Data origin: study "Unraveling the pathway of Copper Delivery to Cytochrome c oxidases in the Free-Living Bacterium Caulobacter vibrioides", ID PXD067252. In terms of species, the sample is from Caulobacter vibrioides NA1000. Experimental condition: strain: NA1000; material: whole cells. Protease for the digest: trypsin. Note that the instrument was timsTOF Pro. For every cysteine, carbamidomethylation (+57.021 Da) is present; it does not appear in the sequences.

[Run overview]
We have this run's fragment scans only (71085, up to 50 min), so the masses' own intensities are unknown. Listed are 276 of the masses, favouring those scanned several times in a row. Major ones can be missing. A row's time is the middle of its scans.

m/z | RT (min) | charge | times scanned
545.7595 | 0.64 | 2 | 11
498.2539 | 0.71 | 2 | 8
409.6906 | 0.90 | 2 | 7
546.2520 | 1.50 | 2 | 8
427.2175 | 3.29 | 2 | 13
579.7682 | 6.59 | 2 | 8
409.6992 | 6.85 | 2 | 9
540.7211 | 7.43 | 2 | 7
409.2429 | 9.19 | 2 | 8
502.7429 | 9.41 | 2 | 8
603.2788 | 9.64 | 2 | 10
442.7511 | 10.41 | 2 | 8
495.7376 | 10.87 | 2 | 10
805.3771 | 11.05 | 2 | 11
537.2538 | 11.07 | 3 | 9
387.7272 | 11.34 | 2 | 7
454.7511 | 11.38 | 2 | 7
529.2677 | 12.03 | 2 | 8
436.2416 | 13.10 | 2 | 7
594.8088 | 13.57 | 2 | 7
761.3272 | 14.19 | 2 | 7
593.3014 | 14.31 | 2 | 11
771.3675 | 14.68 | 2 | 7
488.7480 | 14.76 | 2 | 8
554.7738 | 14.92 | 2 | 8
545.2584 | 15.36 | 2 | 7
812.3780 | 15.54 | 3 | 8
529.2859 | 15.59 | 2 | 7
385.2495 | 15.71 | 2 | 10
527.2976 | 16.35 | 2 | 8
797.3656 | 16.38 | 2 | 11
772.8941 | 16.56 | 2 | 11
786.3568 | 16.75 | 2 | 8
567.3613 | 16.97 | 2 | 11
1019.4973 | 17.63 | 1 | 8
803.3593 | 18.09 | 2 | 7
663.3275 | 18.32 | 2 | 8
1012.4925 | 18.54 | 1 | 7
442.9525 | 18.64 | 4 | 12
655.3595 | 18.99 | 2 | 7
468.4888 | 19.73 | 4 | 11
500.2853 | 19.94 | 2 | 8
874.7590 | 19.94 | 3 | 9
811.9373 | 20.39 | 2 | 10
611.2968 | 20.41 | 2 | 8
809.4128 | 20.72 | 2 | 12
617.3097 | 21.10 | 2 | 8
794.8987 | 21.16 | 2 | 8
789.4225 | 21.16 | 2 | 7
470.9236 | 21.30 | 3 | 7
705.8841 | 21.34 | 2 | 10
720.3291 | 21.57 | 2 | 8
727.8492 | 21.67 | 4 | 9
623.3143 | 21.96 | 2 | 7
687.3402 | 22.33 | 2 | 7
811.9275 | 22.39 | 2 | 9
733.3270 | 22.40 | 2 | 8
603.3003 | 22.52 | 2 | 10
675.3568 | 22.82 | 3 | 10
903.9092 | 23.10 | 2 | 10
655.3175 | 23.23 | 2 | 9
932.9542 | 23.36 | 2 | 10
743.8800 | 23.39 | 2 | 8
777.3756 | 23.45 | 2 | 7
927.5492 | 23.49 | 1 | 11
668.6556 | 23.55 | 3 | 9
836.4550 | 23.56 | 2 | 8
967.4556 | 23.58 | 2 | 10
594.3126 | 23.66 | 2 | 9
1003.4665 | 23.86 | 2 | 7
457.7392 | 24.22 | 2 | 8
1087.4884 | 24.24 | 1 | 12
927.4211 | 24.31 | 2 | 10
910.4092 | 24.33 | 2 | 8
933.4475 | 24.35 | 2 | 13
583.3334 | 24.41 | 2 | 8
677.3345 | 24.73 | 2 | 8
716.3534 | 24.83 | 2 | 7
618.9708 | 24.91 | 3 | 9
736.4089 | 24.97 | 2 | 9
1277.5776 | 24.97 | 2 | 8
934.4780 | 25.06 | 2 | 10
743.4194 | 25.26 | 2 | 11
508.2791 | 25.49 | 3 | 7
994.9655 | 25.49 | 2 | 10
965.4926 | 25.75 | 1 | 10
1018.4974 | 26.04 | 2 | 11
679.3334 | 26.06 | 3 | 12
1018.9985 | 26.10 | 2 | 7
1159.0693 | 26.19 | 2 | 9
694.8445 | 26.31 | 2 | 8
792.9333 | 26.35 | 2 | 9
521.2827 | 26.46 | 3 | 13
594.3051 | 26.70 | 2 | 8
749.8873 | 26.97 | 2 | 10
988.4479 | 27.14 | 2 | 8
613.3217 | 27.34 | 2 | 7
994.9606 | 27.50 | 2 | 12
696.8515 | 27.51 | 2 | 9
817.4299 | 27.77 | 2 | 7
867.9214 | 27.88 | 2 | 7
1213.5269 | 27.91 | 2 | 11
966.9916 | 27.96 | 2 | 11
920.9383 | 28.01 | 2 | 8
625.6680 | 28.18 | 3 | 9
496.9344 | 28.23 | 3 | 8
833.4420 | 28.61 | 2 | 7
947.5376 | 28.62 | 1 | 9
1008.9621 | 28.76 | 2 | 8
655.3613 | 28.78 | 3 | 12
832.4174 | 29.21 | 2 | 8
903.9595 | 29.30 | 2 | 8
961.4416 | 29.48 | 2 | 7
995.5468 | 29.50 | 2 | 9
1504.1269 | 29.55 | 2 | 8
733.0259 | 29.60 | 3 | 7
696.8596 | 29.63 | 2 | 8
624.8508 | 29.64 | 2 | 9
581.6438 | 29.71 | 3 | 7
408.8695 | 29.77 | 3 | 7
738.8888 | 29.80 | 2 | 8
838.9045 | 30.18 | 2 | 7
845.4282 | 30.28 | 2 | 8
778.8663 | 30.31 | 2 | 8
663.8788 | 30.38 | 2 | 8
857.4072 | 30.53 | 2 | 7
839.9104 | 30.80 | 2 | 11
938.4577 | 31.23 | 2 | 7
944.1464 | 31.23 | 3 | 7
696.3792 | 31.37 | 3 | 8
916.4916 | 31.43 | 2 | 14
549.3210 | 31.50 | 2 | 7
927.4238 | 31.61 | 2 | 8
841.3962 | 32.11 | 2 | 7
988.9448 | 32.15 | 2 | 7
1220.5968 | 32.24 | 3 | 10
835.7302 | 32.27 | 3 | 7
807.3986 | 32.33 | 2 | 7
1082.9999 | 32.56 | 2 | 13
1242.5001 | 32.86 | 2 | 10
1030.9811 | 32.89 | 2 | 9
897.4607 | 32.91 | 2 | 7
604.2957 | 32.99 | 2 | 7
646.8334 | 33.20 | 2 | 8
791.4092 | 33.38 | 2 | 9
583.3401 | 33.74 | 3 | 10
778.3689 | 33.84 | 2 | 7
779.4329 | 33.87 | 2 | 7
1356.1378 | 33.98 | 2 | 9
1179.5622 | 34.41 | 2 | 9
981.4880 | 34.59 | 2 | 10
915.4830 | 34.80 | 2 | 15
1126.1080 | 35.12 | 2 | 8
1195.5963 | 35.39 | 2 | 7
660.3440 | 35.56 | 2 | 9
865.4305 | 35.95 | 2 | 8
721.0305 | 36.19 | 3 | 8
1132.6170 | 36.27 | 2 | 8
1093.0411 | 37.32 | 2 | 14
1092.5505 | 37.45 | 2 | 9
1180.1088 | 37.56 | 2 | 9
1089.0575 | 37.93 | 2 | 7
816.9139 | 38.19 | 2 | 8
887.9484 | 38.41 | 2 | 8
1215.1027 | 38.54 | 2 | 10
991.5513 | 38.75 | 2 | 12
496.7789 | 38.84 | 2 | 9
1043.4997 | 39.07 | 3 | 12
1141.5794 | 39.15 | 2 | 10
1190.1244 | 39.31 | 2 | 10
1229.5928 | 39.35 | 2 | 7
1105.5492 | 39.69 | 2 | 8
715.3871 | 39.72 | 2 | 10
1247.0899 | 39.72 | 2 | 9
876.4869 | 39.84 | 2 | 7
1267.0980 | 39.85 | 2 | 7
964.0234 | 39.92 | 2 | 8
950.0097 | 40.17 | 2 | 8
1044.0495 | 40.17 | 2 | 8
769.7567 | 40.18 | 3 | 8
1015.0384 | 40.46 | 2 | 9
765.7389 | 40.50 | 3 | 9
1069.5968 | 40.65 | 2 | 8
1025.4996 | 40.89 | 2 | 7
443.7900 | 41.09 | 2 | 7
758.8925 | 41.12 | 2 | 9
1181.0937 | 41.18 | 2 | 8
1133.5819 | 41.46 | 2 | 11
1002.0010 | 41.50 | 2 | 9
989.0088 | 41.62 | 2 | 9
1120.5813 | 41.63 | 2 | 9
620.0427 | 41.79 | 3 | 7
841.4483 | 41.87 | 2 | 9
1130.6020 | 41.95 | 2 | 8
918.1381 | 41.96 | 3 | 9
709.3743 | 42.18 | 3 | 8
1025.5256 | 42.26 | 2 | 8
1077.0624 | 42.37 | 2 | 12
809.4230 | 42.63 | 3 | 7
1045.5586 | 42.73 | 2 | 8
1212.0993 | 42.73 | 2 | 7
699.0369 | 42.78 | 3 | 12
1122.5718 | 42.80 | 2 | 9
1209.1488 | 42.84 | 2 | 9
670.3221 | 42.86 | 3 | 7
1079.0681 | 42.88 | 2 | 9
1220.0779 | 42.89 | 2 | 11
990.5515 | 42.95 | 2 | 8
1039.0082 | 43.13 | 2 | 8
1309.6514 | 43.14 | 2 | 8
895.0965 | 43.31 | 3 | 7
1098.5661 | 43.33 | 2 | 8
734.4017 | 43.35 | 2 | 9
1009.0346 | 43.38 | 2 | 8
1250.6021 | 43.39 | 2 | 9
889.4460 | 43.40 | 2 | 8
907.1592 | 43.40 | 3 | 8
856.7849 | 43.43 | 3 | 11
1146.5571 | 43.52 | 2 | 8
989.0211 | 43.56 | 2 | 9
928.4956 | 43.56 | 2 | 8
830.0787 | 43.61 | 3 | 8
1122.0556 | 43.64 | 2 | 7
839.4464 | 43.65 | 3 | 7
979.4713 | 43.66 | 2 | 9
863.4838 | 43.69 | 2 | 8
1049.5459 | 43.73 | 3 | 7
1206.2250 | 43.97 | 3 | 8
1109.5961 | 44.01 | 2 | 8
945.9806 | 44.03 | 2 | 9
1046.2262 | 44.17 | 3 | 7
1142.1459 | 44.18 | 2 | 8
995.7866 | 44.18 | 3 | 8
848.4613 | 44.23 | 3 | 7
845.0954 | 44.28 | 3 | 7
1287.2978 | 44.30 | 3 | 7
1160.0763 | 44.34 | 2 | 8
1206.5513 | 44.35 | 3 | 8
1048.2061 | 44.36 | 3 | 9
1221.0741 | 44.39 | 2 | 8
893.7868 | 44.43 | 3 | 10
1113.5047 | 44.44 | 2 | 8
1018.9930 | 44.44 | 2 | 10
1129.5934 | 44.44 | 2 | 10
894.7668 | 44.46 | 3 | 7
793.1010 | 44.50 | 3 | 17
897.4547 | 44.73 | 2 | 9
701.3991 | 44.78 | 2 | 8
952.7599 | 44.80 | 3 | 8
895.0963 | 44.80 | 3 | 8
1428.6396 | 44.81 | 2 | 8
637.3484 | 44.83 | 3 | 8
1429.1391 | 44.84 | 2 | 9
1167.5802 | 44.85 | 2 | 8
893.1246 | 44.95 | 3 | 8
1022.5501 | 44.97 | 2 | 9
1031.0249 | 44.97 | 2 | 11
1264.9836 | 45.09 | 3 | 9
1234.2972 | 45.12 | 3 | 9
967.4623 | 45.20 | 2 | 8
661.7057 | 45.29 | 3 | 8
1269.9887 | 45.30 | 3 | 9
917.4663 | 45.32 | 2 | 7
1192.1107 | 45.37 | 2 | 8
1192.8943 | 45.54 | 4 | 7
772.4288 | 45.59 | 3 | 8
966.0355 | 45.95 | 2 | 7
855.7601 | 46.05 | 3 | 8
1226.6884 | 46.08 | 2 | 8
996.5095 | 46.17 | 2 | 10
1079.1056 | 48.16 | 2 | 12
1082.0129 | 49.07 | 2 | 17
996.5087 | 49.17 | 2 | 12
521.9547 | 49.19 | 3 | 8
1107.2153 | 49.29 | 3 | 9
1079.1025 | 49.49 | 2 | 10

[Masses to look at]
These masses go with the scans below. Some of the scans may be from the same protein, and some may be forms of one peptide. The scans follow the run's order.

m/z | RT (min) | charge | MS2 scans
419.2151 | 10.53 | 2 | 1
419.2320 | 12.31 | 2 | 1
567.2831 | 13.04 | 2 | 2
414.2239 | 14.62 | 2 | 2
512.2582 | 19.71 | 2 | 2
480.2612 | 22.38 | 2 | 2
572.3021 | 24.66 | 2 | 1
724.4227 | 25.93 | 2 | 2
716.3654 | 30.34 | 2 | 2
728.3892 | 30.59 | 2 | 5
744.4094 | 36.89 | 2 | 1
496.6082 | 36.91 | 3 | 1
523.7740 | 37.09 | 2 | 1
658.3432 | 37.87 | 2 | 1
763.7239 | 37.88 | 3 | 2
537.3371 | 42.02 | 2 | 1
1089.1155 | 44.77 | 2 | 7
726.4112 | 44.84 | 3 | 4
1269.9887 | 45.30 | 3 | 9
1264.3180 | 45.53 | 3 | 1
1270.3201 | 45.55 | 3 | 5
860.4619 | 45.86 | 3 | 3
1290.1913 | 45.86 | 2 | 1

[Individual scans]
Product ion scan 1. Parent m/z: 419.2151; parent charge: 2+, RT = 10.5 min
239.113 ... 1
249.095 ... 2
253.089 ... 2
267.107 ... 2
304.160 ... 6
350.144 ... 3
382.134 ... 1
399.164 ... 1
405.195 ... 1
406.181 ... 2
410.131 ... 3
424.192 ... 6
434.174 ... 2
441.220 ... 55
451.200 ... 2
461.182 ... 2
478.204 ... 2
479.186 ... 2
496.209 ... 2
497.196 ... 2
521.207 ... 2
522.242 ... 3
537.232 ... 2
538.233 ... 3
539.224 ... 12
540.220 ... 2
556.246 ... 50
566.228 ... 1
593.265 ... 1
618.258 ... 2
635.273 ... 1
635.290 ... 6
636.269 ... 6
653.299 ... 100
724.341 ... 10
Likeliest peptide: LAPDHER
Est. probability: 99%
Source protein: TetR-family transcriptional regulator (CCNA_02161, A0A0H3C9Q1)
Ions assigned: 239.113 internal HE-CO; 249.095 internal HE-H2O; 267.107 internal HE; 304.160 y2; 350.144 internal PDH; 382.134 internal DHE; 424.192 y3-NH3; 441.220 y3; 479.186 internal PDHE; 538.233 y4-H2O; 539.224 y4-NH3; 556.246 y4; 635.290 y5-H2O; 636.269 y5-NH3; 653.299 y5; 724.341 y6

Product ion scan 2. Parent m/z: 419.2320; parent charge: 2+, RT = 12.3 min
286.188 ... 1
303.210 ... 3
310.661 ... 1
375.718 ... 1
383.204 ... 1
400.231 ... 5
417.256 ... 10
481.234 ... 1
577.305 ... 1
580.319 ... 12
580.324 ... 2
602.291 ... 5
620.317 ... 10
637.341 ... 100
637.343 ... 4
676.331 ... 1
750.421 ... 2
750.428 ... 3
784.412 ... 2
Likeliest peptide: SLGYNKR
Est. probability: 99%
Source protein: TonB-dependent receptor (CCNA_02910, A0A0H3CBS1)
Ions assigned: 286.188 y2-NH3; 303.210 y2; 310.661 y5-NH3++; 375.718 y6++; 400.231 y3-NH3; 417.256 y3; 580.319 y4; 620.317 y5-NH3; 637.341 y5; 750.428 y6

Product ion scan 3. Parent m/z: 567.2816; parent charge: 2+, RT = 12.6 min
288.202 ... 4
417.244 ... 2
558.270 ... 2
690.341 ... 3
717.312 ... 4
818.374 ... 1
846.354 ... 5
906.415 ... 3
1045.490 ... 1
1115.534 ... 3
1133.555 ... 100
Likeliest peptide: ARSEGTDEIR
Est. probability: 90%
Source protein: TetR-family transcriptional regulator (CCNA_02161, A0A0H3C9Q1)
Ions assigned: 288.202 y2; 417.244 y3; 558.270 precursor-H2O++; 690.341 y6; 717.312 b7; 846.354 b8; 906.415 y8; 1045.490 y9-NH3; 1133.555 precursor

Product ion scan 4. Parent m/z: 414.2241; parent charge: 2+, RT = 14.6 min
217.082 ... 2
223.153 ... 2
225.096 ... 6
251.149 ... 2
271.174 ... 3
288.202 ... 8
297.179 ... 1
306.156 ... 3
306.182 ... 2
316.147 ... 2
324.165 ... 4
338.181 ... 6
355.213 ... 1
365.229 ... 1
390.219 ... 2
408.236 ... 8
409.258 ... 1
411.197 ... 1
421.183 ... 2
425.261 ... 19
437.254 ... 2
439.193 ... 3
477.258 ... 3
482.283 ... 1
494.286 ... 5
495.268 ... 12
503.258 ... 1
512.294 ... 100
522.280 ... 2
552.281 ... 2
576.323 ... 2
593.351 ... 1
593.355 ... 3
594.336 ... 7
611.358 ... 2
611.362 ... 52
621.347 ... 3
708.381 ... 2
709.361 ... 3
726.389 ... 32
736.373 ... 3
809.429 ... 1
Likeliest peptide: TDVSHLR
Est. probability: 99%
Source protein: TetR-family transcriptional regulator (CCNA_02161, A0A0H3C9Q1)
Ions assigned: 217.082 b2; 223.153 internal HL-CO; 225.096 internal SH; 251.149 internal HL; 271.174 y2-NH3; 288.202 y2; 297.179 y5-H2O++; 306.156 internal VSH-H2O; 306.182 y5++; 316.147 b3; 324.165 internal VSH; 338.181 internal SHL; 408.236 y3-NH3; 425.261 y3; 439.193 internal DVSH; 494.286 y4-H2O; 495.268 y4-NH3; 512.294 y4; 593.351 y5-H2O; 594.336 y5-NH3; 611.362 y5; 708.381 y6-H2O; 709.361 y6-NH3; 726.389 y6

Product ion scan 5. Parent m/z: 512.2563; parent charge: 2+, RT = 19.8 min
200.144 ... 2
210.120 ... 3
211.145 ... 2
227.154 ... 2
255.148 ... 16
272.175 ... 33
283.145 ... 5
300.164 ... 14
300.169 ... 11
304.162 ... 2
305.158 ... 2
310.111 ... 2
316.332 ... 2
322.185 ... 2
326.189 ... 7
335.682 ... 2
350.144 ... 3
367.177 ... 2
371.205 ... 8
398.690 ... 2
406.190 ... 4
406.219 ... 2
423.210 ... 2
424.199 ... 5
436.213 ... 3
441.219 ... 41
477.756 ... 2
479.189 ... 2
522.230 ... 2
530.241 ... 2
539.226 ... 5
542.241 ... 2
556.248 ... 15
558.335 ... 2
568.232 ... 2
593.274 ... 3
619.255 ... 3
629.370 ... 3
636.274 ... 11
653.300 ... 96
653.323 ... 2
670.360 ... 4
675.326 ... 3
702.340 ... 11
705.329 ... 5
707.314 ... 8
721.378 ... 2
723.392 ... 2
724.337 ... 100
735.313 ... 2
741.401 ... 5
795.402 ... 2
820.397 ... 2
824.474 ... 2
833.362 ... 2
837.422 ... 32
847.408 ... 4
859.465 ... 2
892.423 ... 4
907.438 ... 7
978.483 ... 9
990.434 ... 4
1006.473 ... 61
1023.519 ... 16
Relative to scan 1, the neutral mass is about 186.08 Da heavier. The peaks in common include scan 1's y2, y3, y4, y5 and y6.
Likeliest peptide: WLAPDHER
Est. probability: 99%
Source protein: TetR-family transcriptional regulator (CCNA_02161, A0A0H3C9Q1)
Ions assigned: 272.175 a2; 300.169 b2; 304.162 y2; 350.144 internal PDH; 371.205 b3; 423.210 y3-H2O; 441.219 y3; 479.189 internal PDHE; 539.226 y4-NH3; 556.248 y4; 636.274 y5-NH3; 653.300 y5; 702.340 b6-H2O; 707.314 y6-NH3; 724.337 y6; 820.397 y7-NH3; 837.422 y7

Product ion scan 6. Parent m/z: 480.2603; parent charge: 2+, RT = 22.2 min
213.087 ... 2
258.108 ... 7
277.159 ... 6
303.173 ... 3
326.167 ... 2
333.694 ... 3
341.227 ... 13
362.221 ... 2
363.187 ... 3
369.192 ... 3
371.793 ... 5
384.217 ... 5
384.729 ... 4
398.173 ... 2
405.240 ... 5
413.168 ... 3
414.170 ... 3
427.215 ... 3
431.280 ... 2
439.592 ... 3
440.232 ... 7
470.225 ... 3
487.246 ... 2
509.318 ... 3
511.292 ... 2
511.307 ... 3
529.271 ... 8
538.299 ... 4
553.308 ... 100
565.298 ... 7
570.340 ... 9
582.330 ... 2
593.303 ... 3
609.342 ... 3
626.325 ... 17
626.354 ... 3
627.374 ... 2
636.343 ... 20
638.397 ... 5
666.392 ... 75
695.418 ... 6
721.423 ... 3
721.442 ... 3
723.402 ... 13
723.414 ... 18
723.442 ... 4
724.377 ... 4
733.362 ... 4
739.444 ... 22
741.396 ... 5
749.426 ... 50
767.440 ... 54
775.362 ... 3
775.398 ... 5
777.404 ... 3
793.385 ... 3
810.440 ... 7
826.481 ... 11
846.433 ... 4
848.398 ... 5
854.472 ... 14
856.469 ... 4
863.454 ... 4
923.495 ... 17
Likeliest peptide: IARPDLTSS
Est. probability: 99%
Source protein: TonB-dependent receptor (CCNA_02910, A0A0H3CBS1)
Ions assigned: 213.087 internal PD; 277.159 b5++; 333.694 b6++; 341.227 b3; 384.217 b7++; 427.215 internal PDLT; 553.308 b5; 638.397 a6; 666.392 b6; 739.444 a7; 749.426 b7-H2O; 767.440 b7; 775.398 y7; 826.481 a8; 846.433 y8; 854.472 b8

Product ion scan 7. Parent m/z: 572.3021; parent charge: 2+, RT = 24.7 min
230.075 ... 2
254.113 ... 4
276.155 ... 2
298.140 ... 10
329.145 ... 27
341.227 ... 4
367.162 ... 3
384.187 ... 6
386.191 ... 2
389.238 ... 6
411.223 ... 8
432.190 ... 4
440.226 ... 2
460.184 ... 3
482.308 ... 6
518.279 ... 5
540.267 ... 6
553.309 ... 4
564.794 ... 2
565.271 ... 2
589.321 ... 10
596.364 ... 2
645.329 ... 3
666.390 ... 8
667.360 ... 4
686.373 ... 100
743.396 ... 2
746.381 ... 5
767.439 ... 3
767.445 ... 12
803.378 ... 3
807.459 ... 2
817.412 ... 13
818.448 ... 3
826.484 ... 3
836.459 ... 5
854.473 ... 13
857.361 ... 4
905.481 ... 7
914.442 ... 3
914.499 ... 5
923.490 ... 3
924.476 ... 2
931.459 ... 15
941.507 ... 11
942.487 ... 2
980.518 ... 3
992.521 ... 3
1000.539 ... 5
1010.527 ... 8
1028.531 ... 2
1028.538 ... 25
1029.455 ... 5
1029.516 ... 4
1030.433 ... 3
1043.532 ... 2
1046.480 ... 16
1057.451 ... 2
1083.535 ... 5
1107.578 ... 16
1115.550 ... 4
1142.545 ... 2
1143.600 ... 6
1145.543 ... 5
Compared with scan 6, the neutral mass is about 184.08 Da heavier. Shared peaks include that scan's b3, b5, b6, b7 and b8.
Likeliest peptide: IARPDLTSSSP
Est. probability: 99%
Source protein: TonB-dependent receptor (CCNA_02910, A0A0H3CBS1)
Ions assigned: 341.227 b3; 553.309 b5; 666.390 b6; 767.439 b7; 803.378 y8; 826.484 a8; 836.459 b8-H2O; 854.473 b8; 923.490 b9-H2O; 924.476 b9-NH3; 941.507 b9; 1000.539 a10; 1010.527 b10-H2O; 1028.538 b10; 1143.600 precursor

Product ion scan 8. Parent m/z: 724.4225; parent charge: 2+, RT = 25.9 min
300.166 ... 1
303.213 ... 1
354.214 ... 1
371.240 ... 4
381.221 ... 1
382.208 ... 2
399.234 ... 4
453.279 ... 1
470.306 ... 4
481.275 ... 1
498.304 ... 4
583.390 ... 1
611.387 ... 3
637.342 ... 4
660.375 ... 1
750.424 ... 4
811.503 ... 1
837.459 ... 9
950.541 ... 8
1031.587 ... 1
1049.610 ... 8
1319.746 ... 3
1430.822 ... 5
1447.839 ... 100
Relative to scan 2, this peptide measures about 610.38 Da heavier. Recurring here: that scan's y2, y5 and y6.
Likeliest peptide: KGNVVLSLGYNKR
Est. probability: 99%
Source protein: TonB-dependent receptor (CCNA_02910, A0A0H3CBS1)
Ions assigned: 300.166 b3; 303.213 y2; 371.240 a4; 381.221 b4-H2O; 382.208 b4-NH3; 399.234 b4; 470.306 a5; 481.275 b5-NH3; 498.304 b5; 583.390 a6; 611.387 b6; 637.342 y5; 660.375 y12++; 750.424 y6; 811.503 b8; 837.459 y7; 950.541 y8; 1031.587 b10; 1049.610 y9; 1319.746 y12; 1447.839 precursor

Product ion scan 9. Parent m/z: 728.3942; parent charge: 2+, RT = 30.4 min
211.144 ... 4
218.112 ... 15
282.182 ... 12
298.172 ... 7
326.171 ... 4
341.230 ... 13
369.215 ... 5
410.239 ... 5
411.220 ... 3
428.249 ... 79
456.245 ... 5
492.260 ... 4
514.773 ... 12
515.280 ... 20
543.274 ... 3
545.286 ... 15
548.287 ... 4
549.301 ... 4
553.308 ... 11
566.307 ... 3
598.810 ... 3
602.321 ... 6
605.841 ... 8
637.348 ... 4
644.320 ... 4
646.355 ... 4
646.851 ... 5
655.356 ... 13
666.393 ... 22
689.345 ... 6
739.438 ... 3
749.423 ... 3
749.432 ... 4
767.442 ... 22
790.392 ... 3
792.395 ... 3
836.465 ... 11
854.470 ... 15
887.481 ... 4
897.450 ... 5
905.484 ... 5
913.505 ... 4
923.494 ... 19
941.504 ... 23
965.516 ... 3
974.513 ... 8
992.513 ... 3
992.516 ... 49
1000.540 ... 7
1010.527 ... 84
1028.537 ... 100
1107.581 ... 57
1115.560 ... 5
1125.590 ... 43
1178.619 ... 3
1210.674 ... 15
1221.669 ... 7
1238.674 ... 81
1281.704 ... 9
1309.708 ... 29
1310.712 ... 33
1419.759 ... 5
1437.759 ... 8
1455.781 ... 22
Relative to scan 7, the neutral mass is about 312.18 Da heavier. Shared peaks include scan 7's b3, b5, b6, b7, b8, b9 and b10. Moved by the same mass: scan 7's y8 to 1115.560 (y11 here).
Likeliest peptide: IARPDLTSSSPIAQ
Est. probability: 99%
Source protein: TonB-dependent receptor (CCNA_02910, A0A0H3CBS1)
Ions assigned: 211.144 internal PI; 218.112 y2; 282.182 internal PIA; 326.171 internal PDL; 341.230 b3; 369.215 internal SPIA; 410.239 y4-H2O; 411.220 y4-NH3; 428.249 y4; 514.773 b10++; 515.280 y5; 553.308 b5; 646.355 b13-H2O++; 646.851 b13-NH3++; 655.356 b13++; 666.393 b6; 689.345 y7; 749.432 b7-H2O; 767.442 b7; 790.392 y8; 836.465 b8-H2O; 854.470 b8; 913.505 a9; 923.494 b9-H2O; 941.504 b9; 1000.540 a10; 1010.527 b10-H2O; 1028.537 b10; 1107.581 b11-H2O; 1115.560 y11; 1125.590 b11; 1210.674 a12; 1238.674 b12; 1309.708 b13; 1310.712 b13 isotope; 1455.781 precursor

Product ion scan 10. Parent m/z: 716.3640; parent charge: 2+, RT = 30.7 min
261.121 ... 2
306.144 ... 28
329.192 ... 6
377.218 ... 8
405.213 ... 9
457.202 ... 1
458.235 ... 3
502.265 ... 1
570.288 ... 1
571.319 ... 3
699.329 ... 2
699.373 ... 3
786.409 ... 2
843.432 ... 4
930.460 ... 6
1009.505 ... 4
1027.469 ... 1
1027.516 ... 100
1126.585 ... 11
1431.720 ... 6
Likeliest peptide: TGFVPSGSGAIEPGR
Est. probability: 99%
Source protein: TonB-dependent receptor (CCNA_02910, A0A0H3CBS1)
Ions assigned: 306.144 b3; 329.192 y3; 377.218 a4; 405.213 b4; 457.202 internal PSGSGA; 458.235 y4; 502.265 b5; 571.319 y5; 699.373 y7; 786.409 y8; 843.432 y9; 930.460 y10; 1009.505 y11-H2O; 1027.516 y11; 1126.585 y12; 1431.720 precursor

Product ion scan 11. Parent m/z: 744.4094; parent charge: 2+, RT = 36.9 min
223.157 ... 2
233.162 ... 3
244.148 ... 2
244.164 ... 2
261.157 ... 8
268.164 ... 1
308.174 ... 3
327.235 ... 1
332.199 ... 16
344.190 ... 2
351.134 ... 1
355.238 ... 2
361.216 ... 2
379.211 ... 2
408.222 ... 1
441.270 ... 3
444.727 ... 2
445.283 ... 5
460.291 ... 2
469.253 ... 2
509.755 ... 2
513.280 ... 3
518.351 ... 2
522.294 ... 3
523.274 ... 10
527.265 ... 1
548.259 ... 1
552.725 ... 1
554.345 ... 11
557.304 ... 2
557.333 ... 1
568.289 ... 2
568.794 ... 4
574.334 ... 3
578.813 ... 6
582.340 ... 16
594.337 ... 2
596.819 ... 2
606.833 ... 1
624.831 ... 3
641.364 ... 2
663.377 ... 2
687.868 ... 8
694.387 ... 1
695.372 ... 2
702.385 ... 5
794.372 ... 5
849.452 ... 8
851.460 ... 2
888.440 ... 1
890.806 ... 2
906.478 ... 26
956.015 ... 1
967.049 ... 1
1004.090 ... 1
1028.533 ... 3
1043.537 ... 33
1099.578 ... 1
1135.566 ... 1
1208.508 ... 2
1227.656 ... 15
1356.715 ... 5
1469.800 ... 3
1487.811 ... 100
Likeliest peptide: LFALHGFQNVSVR
Est. probability: 99%
Source protein: TetR-family transcriptional regulator (CCNA_02161, A0A0H3C9Q1)
Ions assigned: 233.162 a2; 261.157 b2; 308.174 internal LHG; 332.199 b3; 344.190 y3-NH3; 361.216 y3; 379.211 internal ALHG; 445.283 b4; 460.291 y4; 469.253 internal FALH; 554.345 a5; 557.304 y5-NH3; 574.334 y5; 578.813 y10++; 582.340 b5; 687.868 y12++; 702.385 y6; 849.452 y7; 906.478 y8; 1028.533 b9; 1043.537 y9; 1227.656 y11; 1356.715 y12-H2O; 1487.811 precursor

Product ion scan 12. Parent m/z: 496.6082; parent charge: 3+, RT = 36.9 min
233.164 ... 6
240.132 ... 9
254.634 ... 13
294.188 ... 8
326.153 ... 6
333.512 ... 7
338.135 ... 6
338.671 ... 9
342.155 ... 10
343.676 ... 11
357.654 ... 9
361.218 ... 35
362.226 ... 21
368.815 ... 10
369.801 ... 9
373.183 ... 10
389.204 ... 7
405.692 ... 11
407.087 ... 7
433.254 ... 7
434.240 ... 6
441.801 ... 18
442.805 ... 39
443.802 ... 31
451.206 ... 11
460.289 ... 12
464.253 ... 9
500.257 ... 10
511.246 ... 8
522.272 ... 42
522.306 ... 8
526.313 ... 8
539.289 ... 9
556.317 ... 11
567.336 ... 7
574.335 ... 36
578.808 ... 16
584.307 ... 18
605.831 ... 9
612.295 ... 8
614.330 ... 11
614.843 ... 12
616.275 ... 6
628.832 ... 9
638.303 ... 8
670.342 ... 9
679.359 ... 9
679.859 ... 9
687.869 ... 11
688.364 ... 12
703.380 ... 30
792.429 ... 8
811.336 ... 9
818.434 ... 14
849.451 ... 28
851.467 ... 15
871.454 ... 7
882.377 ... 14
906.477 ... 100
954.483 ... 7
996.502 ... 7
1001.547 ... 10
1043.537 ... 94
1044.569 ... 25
Same neutral mass as scan 11, at another charge and at about the same time. The peaks in common include that scan's y3, y4, y5, y7, y8, y9, y10++ and y12++.
Likeliest peptide: LFALHGFQNVSVR
Est. probability: 99%
Source protein: TetR-family transcriptional regulator (CCNA_02161, A0A0H3C9Q1)
Ions assigned: 233.164 a2; 342.155 internal HGF; 361.218 y3; 460.289 y4; 522.272 y9++; 556.317 y5-H2O; 574.335 y5; 578.808 y10++; 605.831 y11-NH3++; 614.330 y11++; 679.359 y12-NH3++; 679.859 y12-NH3++ isotope; 687.869 y12++; 849.451 y7; 906.477 y8; 1043.537 y9

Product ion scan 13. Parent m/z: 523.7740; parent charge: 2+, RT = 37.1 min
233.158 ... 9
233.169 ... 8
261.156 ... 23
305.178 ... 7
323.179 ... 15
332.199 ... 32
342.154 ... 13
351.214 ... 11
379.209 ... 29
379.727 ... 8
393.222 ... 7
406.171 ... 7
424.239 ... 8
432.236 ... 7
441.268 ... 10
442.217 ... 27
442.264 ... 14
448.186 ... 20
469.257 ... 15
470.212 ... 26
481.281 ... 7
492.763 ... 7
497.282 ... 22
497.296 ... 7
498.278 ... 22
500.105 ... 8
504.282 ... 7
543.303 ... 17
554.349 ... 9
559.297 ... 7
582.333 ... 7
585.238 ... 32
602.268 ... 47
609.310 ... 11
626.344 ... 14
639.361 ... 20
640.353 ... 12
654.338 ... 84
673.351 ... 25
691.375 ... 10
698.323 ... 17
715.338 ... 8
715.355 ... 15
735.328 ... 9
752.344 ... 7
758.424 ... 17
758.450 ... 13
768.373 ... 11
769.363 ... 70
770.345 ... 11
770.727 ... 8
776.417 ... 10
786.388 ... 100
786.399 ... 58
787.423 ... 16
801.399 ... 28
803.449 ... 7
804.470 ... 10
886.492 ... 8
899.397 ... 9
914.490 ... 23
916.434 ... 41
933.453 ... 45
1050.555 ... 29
Against scan 11, this peptide measures about 441.27 Da lighter. The peaks in common include scan 11's b2, b3 and b5. Shifted by that mass: scan 11's y9 to 602.268 (y5 here), y11 to 786.388 (y7 here).
Likeliest peptide: LFALHGFQN
Est. probability: 99%
Source protein: TetR-family transcriptional regulator (CCNA_02161, A0A0H3C9Q1)
Ions assigned: 233.169 a2; 261.156 b2; 332.199 b3; 342.154 internal HGF; 379.209 internal ALHG; 448.186 y4-NH3; 469.257 internal FALH; 470.212 internal HGFQ; 582.333 b5; 585.238 y5-NH3; 602.268 y5; 639.361 b6; 698.323 y6-NH3; 715.355 y6; 769.363 y7-NH3; 786.388 y7; 886.492 a8; 914.490 b8; 916.434 y8-NH3; 933.453 y8

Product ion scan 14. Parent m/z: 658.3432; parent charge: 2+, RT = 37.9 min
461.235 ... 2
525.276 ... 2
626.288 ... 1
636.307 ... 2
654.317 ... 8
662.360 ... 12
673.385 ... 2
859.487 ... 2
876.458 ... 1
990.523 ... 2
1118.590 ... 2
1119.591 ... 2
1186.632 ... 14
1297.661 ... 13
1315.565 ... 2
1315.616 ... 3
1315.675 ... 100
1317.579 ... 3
Likeliest peptide: EPGRVDPFVSGR
Est. probability: 85%
Source protein: TonB-dependent receptor (CCNA_02910, A0A0H3CBS1)
Ions assigned: 525.276 internal PGRVD; 636.307 b6-H2O; 654.317 b6; 662.360 y6; 876.458 y8; 1186.632 y11; 1315.675 precursor

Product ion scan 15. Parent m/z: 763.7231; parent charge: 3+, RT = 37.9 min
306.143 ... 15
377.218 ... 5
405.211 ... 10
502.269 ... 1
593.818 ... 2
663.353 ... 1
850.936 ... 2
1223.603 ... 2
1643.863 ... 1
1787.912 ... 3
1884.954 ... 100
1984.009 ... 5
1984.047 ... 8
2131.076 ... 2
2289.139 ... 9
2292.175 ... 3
Relative to scan 10, the neutral mass is about 857.43 Da heavier. The peaks in common include that scan's b3, b4 and b5. Moved by the same mass: that scan's y8 to 1643.863 (y16 here), y10 to 1787.912 (y18 here), y11 to 1884.954 (y19 here), y12 to 1984.009 (y20 here).
Likeliest peptide: TGFVPSGSGAIEPGRVDPFVSGR
Est. probability: 90%
Source protein: TonB-dependent receptor (CCNA_02910, A0A0H3CBS1)
Ions assigned: 306.143 b3; 377.218 a4; 405.211 b4; 502.269 b5; 593.818 y11++; 850.936 y17++; 1643.863 y16; 1787.912 y18; 1884.954 y19; 1984.009 y20; 2131.076 y21; 2289.139 precursor

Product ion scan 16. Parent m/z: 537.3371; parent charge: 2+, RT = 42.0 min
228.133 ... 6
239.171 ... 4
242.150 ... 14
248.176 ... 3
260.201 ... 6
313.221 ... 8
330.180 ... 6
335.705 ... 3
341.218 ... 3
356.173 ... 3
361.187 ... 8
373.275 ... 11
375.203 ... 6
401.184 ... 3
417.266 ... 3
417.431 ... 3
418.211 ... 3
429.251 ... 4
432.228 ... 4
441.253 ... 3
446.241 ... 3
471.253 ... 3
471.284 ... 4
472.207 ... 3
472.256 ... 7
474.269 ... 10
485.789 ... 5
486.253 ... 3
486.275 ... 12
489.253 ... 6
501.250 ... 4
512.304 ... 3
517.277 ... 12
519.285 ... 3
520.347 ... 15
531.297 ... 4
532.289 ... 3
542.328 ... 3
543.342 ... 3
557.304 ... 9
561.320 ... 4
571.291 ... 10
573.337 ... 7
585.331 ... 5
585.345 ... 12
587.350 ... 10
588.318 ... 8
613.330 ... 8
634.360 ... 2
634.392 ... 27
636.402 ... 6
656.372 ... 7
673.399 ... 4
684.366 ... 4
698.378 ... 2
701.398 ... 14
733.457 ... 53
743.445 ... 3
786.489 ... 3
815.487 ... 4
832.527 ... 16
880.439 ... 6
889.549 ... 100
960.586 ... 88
Likeliest peptide: IAGVVNFILK
Est. probability: 99%
Source protein: TonB-dependent receptor (CCNA_02910, A0A0H3CBS1)
Ions assigned: 228.133 internal AGV; 242.150 b3; 313.221 a4; 341.218 b4; 361.187 internal VNF; 375.203 internal NFI; 474.269 internal VNFI; 520.347 y4; 634.392 y5; 673.399 a7; 684.366 b7-NH3; 701.398 b7; 733.457 y6; 832.527 y7; 889.549 y8; 960.586 y9

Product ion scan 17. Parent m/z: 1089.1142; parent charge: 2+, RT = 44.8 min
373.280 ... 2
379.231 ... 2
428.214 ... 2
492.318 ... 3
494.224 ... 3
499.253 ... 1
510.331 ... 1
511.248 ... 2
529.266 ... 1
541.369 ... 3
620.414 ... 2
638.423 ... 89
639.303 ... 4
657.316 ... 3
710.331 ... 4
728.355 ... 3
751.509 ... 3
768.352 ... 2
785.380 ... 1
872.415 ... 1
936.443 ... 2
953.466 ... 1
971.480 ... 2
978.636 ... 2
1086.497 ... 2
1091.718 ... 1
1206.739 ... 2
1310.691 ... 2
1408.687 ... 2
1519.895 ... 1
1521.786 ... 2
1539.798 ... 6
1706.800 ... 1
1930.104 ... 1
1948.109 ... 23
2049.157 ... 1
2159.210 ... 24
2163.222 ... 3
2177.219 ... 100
Likeliest peptide: QTPTTQAGSVDLNLIPPALIK
Est. probability: 99%
Source protein: TonB-dependent receptor (CCNA_02910, A0A0H3CBS1)
Ions assigned: 373.280 y3; 379.231 internal IPPA; 428.214 b4; 492.318 internal PPALI; 499.253 internal PTTQA; 511.248 b5-H2O; 529.266 b5; 541.369 y5; 638.423 y6; 639.303 b6-H2O; 657.316 b6; 728.355 b7; 751.509 y7; 768.352 b8-NH3; 785.380 b8; 872.415 b9; 953.466 b10-H2O; 971.480 b10; 978.636 y9; 1086.497 b11; 1091.718 y10; 1206.739 y11; 1408.687 b14-H2O; 1521.786 b15-H2O; 1539.798 b15; 1930.104 y19-H2O; 1948.109 y19; 2049.157 y20; 2177.219 precursor

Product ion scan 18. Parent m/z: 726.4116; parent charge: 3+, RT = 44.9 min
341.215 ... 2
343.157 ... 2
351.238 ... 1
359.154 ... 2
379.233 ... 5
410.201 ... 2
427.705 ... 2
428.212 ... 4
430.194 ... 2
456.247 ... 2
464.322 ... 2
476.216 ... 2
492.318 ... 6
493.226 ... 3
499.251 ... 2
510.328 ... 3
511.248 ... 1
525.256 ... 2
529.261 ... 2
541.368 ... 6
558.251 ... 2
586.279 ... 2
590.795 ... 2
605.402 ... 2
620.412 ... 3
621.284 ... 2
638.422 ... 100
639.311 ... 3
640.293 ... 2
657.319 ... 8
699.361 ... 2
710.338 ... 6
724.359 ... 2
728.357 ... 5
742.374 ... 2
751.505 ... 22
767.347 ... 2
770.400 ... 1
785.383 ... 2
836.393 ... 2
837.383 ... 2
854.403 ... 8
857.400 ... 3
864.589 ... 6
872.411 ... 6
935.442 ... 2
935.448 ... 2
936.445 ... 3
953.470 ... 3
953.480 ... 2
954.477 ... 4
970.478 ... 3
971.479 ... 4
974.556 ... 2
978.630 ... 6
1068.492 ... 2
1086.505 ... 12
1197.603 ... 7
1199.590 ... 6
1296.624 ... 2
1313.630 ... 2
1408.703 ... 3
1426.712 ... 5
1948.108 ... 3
The same neutral mass as scan 17, at another charge and at about the same time. The peaks in common include scan 17's b9, b10, b11, y5, y6, y7, y9 and y19.
Likeliest peptide: QTPTTQAGSVDLNLIPPALIK
Est. probability: 99%
Source protein: TonB-dependent receptor (CCNA_02910, A0A0H3CBS1)
Ions assigned: 359.154 internal GSVD; 379.233 internal IPPA; 410.201 b4-H2O; 428.212 b4; 456.247 internal DLNL; 492.318 internal PPALI; 499.251 internal PTTQA; 511.248 b5-H2O; 529.261 b5; 541.368 y5; 638.422 y6; 639.311 b6-H2O; 640.293 b6-NH3; 657.319 b6; 728.357 b7; 751.505 y7; 785.383 b8; 854.403 b9-H2O; 864.589 y8; 872.411 b9; 953.470 b10-H2O; 954.477 b10-H2O isotope; 971.479 b10; 974.556 y19++; 978.630 y9; 1068.492 b11-H2O; 1086.505 b11; 1199.590 b12; 1313.630 b13; 1408.703 b14-H2O; 1426.712 b14; 1948.108 y19

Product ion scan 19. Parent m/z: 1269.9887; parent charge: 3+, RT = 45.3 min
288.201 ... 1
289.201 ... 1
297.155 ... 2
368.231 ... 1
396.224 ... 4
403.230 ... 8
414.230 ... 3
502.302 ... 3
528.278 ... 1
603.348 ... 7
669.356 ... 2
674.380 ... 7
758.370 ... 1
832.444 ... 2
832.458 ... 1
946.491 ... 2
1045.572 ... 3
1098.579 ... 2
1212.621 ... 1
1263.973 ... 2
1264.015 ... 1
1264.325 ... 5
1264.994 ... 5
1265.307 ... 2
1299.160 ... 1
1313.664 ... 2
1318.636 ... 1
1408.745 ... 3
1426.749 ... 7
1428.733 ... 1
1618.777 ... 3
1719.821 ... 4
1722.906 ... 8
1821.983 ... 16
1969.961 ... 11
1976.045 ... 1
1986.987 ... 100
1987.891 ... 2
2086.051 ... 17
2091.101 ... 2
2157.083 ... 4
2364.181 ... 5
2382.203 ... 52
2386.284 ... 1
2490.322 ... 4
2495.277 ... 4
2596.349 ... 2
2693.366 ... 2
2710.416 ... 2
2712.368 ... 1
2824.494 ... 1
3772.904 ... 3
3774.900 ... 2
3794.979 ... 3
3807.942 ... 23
Likeliest peptide: ASGVVNTENLLNTLPQAVPGITSNVNNGSNGTATVDLR
Est. probability: 99%
Source protein: TonB-dependent receptor (CCNA_02910, A0A0H3CBS1)
Ions assigned: 288.201 y2; 297.155 b4-H2O; 396.224 b5-H2O; 403.230 y3; 414.230 b5; 502.302 y4; 528.278 b6; 603.348 y5; 674.380 y6; 758.370 b8; 832.458 y8; 946.491 y9; 1098.579 b11; 1212.621 b12; 1263.973 precursor-H2O+++; 1264.325 precursor-NH3+++; 1313.664 b13; 1318.636 y13; 1408.745 b14-H2O; 1426.749 b14; 1618.777 y16; 1719.821 y17; 1722.906 b17; 1821.983 b18; 1969.961 y20-NH3; 1976.045 b20; 1986.987 y20; 2086.051 y21; 2157.083 y22; 2364.181 y24-H2O; 2382.203 y24; 2490.322 b25; 2495.277 y25; 2596.349 y26; 2693.366 y27-NH3; 2710.416 y27; 3807.942 precursor

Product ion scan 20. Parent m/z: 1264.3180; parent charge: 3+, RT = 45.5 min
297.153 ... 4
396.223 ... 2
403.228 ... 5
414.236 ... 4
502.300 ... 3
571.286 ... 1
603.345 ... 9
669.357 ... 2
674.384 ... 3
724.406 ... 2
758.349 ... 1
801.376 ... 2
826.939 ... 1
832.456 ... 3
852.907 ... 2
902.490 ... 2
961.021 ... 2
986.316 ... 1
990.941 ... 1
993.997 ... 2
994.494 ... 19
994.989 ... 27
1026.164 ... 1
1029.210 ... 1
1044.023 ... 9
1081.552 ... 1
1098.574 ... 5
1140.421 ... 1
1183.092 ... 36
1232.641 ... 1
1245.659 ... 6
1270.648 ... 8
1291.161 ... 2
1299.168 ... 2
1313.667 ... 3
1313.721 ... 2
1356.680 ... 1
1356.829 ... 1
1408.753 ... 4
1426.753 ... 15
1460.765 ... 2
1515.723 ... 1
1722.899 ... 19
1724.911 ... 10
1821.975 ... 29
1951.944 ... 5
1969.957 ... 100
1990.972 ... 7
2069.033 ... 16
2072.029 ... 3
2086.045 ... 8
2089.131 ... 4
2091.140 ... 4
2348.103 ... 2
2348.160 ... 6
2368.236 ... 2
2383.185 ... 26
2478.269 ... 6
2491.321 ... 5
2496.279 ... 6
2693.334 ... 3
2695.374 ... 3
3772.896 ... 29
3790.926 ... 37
Likeliest peptide: ASGVVNTENLLNTLPQAVPGITSNVN[-17.0265]NGSNGTATVDLR
Est. probability: 10%
Other candidates: ASGVVNTENLLNTLPQAVPGITSNVNN[-17.0265]GSNGTATVDLR (10%); ASGVVNTENLLNTLPQAVPGITSNVNNGSN[-17.0265]GTATVDLR (10%)
These differ only in where the modification sits.
Source protein: TonB-dependent receptor (CCNA_02910, A0A0H3CBS1), if the peptide is right
Ions assigned for the leading candidate: 297.153 b4-H2O; 396.223 b5-H2O; 403.228 y3; 414.236 b5; 502.300 y4; 603.345 y5; 674.384 y6; 801.376 y16++; 832.456 y8; 1081.552 b11-NH3; 1098.574 b11; 1183.092 y24++; 1313.667 b13; 1408.753 b14-H2O; 1426.753 b14; 1722.899 b17; 1821.975 b18; 1951.944 y20-H2O; 1969.957 y20; 2069.033 y21; 2089.131 b21; 2348.160 y24-NH3; 2478.269 y25; 2693.334 y27; 3790.926 precursor

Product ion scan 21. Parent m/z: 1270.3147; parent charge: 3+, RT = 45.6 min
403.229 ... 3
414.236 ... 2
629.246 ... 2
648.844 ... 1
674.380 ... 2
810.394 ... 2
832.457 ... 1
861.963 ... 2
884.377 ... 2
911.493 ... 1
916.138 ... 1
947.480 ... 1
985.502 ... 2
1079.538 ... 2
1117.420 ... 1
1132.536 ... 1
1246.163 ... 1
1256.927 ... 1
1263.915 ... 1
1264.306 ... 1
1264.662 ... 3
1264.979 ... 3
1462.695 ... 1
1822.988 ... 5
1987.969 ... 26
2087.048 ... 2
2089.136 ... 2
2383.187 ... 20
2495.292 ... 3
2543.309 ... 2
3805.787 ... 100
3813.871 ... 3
Against scan 19, this peptide measures about 0.98 Da heavier. Recurring here: that scan's b5, y3, y6 and y8. Shifted by that mass: that scan's y9 to 947.480, y20 to 1987.969, y21 to 2087.048, y24 to 2383.187.
Likeliest peptide: ASGVVNTENLLNTLPQAVPGITSNVNNGSN[+0.9840]GTATVDLR
Est. probability: 85%
Source protein: TonB-dependent receptor (CCNA_02910, A0A0H3CBS1)
Ions assigned: 403.229 y3; 414.236 b5; 674.380 y6; 810.394 y16++; 832.457 y8; 947.480 y9; 985.502 b10; 1079.538 y22++; 1264.306 precursor-H2O+++; 1264.662 precursor-NH3+++; 1987.969 y20; 2087.048 y21; 2089.136 b21; 2383.187 y24

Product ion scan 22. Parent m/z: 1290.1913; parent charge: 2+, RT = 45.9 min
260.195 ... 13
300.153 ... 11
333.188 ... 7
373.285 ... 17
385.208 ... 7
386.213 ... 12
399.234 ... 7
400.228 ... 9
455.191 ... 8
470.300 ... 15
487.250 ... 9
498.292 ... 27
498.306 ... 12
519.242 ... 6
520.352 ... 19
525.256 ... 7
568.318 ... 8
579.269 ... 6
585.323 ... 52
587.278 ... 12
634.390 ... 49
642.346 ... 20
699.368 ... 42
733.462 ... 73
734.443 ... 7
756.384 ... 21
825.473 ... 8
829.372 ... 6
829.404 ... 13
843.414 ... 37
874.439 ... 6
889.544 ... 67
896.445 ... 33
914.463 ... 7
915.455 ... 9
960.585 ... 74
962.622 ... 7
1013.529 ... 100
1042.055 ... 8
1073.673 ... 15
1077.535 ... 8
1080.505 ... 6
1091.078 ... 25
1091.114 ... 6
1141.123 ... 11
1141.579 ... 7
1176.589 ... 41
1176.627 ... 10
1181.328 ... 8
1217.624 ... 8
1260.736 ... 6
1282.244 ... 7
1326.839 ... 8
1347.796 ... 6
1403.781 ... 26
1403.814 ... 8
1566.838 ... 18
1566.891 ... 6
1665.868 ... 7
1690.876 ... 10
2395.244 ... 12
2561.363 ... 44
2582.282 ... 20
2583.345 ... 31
Against scan 16, the neutral mass is about 1505.71 Da heavier. Shared peaks include scan 16's y4, y5, y6, y8 and y9.
Likeliest peptide: AIDVVSGGGSAVYGSDAIAGVVNFILK
Est. probability: 99%
Source protein: TonB-dependent receptor (CCNA_02910, A0A0H3CBS1)
Ions assigned: 260.195 y2; 300.153 b3; 373.285 y3; 470.300 a5; 498.292 b5; 520.352 y4; 585.323 b6; 634.390 y5; 642.346 b7; 699.368 b8; 733.462 y6; 756.384 b9; 843.414 b10; 889.544 y8; 896.445 b11-H2O; 914.463 b11; 960.585 y9; 1013.529 b12; 1073.673 y10; 1091.078 y23++; 1176.589 b13; 1403.781 y14; 1566.838 y15; 2395.244 y25

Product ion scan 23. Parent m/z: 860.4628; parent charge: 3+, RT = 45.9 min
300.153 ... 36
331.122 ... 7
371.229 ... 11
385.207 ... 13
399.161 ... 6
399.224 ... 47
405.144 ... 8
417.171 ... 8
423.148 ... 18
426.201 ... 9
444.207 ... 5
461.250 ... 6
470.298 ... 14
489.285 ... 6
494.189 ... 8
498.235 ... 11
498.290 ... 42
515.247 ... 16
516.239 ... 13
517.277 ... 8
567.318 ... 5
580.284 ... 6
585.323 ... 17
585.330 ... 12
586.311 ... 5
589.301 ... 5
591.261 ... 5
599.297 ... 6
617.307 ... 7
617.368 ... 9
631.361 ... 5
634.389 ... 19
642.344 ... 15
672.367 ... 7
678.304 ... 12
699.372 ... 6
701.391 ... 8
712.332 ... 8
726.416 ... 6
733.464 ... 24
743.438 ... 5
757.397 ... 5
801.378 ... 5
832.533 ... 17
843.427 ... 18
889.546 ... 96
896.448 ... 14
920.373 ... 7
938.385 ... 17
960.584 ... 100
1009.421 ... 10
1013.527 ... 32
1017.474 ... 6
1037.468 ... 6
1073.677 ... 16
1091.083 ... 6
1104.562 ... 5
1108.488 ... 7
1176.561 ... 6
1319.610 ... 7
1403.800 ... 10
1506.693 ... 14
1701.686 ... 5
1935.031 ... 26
The same neutral mass as scan 22, in a different charge state and at about the same time. The peaks in common include that scan's b12, y5, y6, y8, y9, y10, y14 and y23++.
Likeliest peptide: AIDVVSGGGSAVYGSDAIAGVVNFILK
Est. probability: 99%
Source protein: TonB-dependent receptor (CCNA_02910, A0A0H3CBS1)
Ions assigned: 300.153 b3; 371.229 a4; 399.224 b4; 423.148 internal YGSD; 470.298 a5; 498.290 b5; 567.318 b6-H2O; 585.323 b6; 617.368 y5-NH3; 634.389 y5; 642.344 b7; 699.372 b8; 733.464 y6; 832.533 y7; 843.427 b10; 889.546 y8; 896.448 b11-H2O; 960.584 y9; 1013.527 b12; 1073.677 y10; 1091.083 y23++; 1403.800 y14; 1506.693 b17

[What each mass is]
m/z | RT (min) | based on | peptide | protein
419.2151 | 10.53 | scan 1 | LAPDHER | TetR-family transcriptional regulator (A0A0H3C9Q1)
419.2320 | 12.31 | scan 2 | SLGYNKR | TonB-dependent receptor (A0A0H3CBS1)
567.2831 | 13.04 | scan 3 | ARSEGTDEIR | TetR-family transcriptional regulator (A0A0H3C9Q1)
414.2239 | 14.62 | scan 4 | TDVSHLR | TetR-family transcriptional regulator (A0A0H3C9Q1)
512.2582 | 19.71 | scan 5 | WLAPDHER | TetR-family transcriptional regulator (A0A0H3C9Q1)
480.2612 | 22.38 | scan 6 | IARPDLTSS | TonB-dependent receptor (A0A0H3CBS1)
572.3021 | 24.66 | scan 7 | IARPDLTSSSP | TonB-dependent receptor (A0A0H3CBS1)
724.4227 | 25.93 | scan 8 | KGNVVLSLGYNKR | TonB-dependent receptor (A0A0H3CBS1)
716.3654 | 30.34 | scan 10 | TGFVPSGSGAIEPGR | TonB-dependent receptor (A0A0H3CBS1)
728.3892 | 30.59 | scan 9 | IARPDLTSSSPIAQ | TonB-dependent receptor (A0A0H3CBS1)
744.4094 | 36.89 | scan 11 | LFALHGFQNVSVR | TetR-family transcriptional regulator (A0A0H3C9Q1)
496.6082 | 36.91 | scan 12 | LFALHGFQNVSVR | TetR-family transcriptional regulator (A0A0H3C9Q1)
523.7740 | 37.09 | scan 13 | LFALHGFQN | TetR-family transcriptional regulator (A0A0H3C9Q1)
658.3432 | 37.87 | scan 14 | EPGRVDPFVSGR | TonB-dependent receptor (A0A0H3CBS1)
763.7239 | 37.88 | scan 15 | TGFVPSGSGAIEPGRVDPFVSGR | TonB-dependent receptor (A0A0H3CBS1)
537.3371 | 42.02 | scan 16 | IAGVVNFILK | TonB-dependent receptor (A0A0H3CBS1)
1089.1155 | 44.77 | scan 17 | QTPTTQAGSVDLNLIPPALIK | TonB-dependent receptor (A0A0H3CBS1)
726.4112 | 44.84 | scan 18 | QTPTTQAGSVDLNLIPPALIK | TonB-dependent receptor (A0A0H3CBS1)
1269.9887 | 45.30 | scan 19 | ASGVVNTENLLNTLPQAVPGITSNVNNGSNGTATVDLR | TonB-dependent receptor (A0A0H3CBS1)
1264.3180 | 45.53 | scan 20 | ASGVVNTENLLNTLPQAVPGITSNVN[-17.0265]NGSNGTATVDLR (only a guess) | TonB-dependent receptor (A0A0H3CBS1), if the peptide is right
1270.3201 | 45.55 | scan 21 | ASGVVNTENLLNTLPQAVPGITSNVNNGSN[+0.9840]GTATVDLR | TonB-dependent receptor (A0A0H3CBS1)
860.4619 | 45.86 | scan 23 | AIDVVSGGGSAVYGSDAIAGVVNFILK | TonB-dependent receptor (A0A0H3CBS1)
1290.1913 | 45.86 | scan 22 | AIDVVSGGGSAVYGSDAIAGVVNFILK | TonB-dependent receptor (A0A0H3CBS1)

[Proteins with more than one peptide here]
- Scans 1, 3, 4, 5, 11, 12 and 13: 6 peptides of TetR-family transcriptional regulator (CCNA_02161, A0A0H3C9Q1). These scans cover residues 33-45, 115-122, 132-141 and 146-152 of its 222 residues.
- Scans 2, 6, 7, 8, 9, 10, 14, 15, 16, 17, 18, 19, 21, 22 and 23: 12 peptides of TonB-dependent receptor (CCNA_02910, A0A0H3CBS1). These scans cover residues 48-61, 69-106, 122-169, 206-218 and 241-263 of its 979 residues. Scan 20 may belong here too.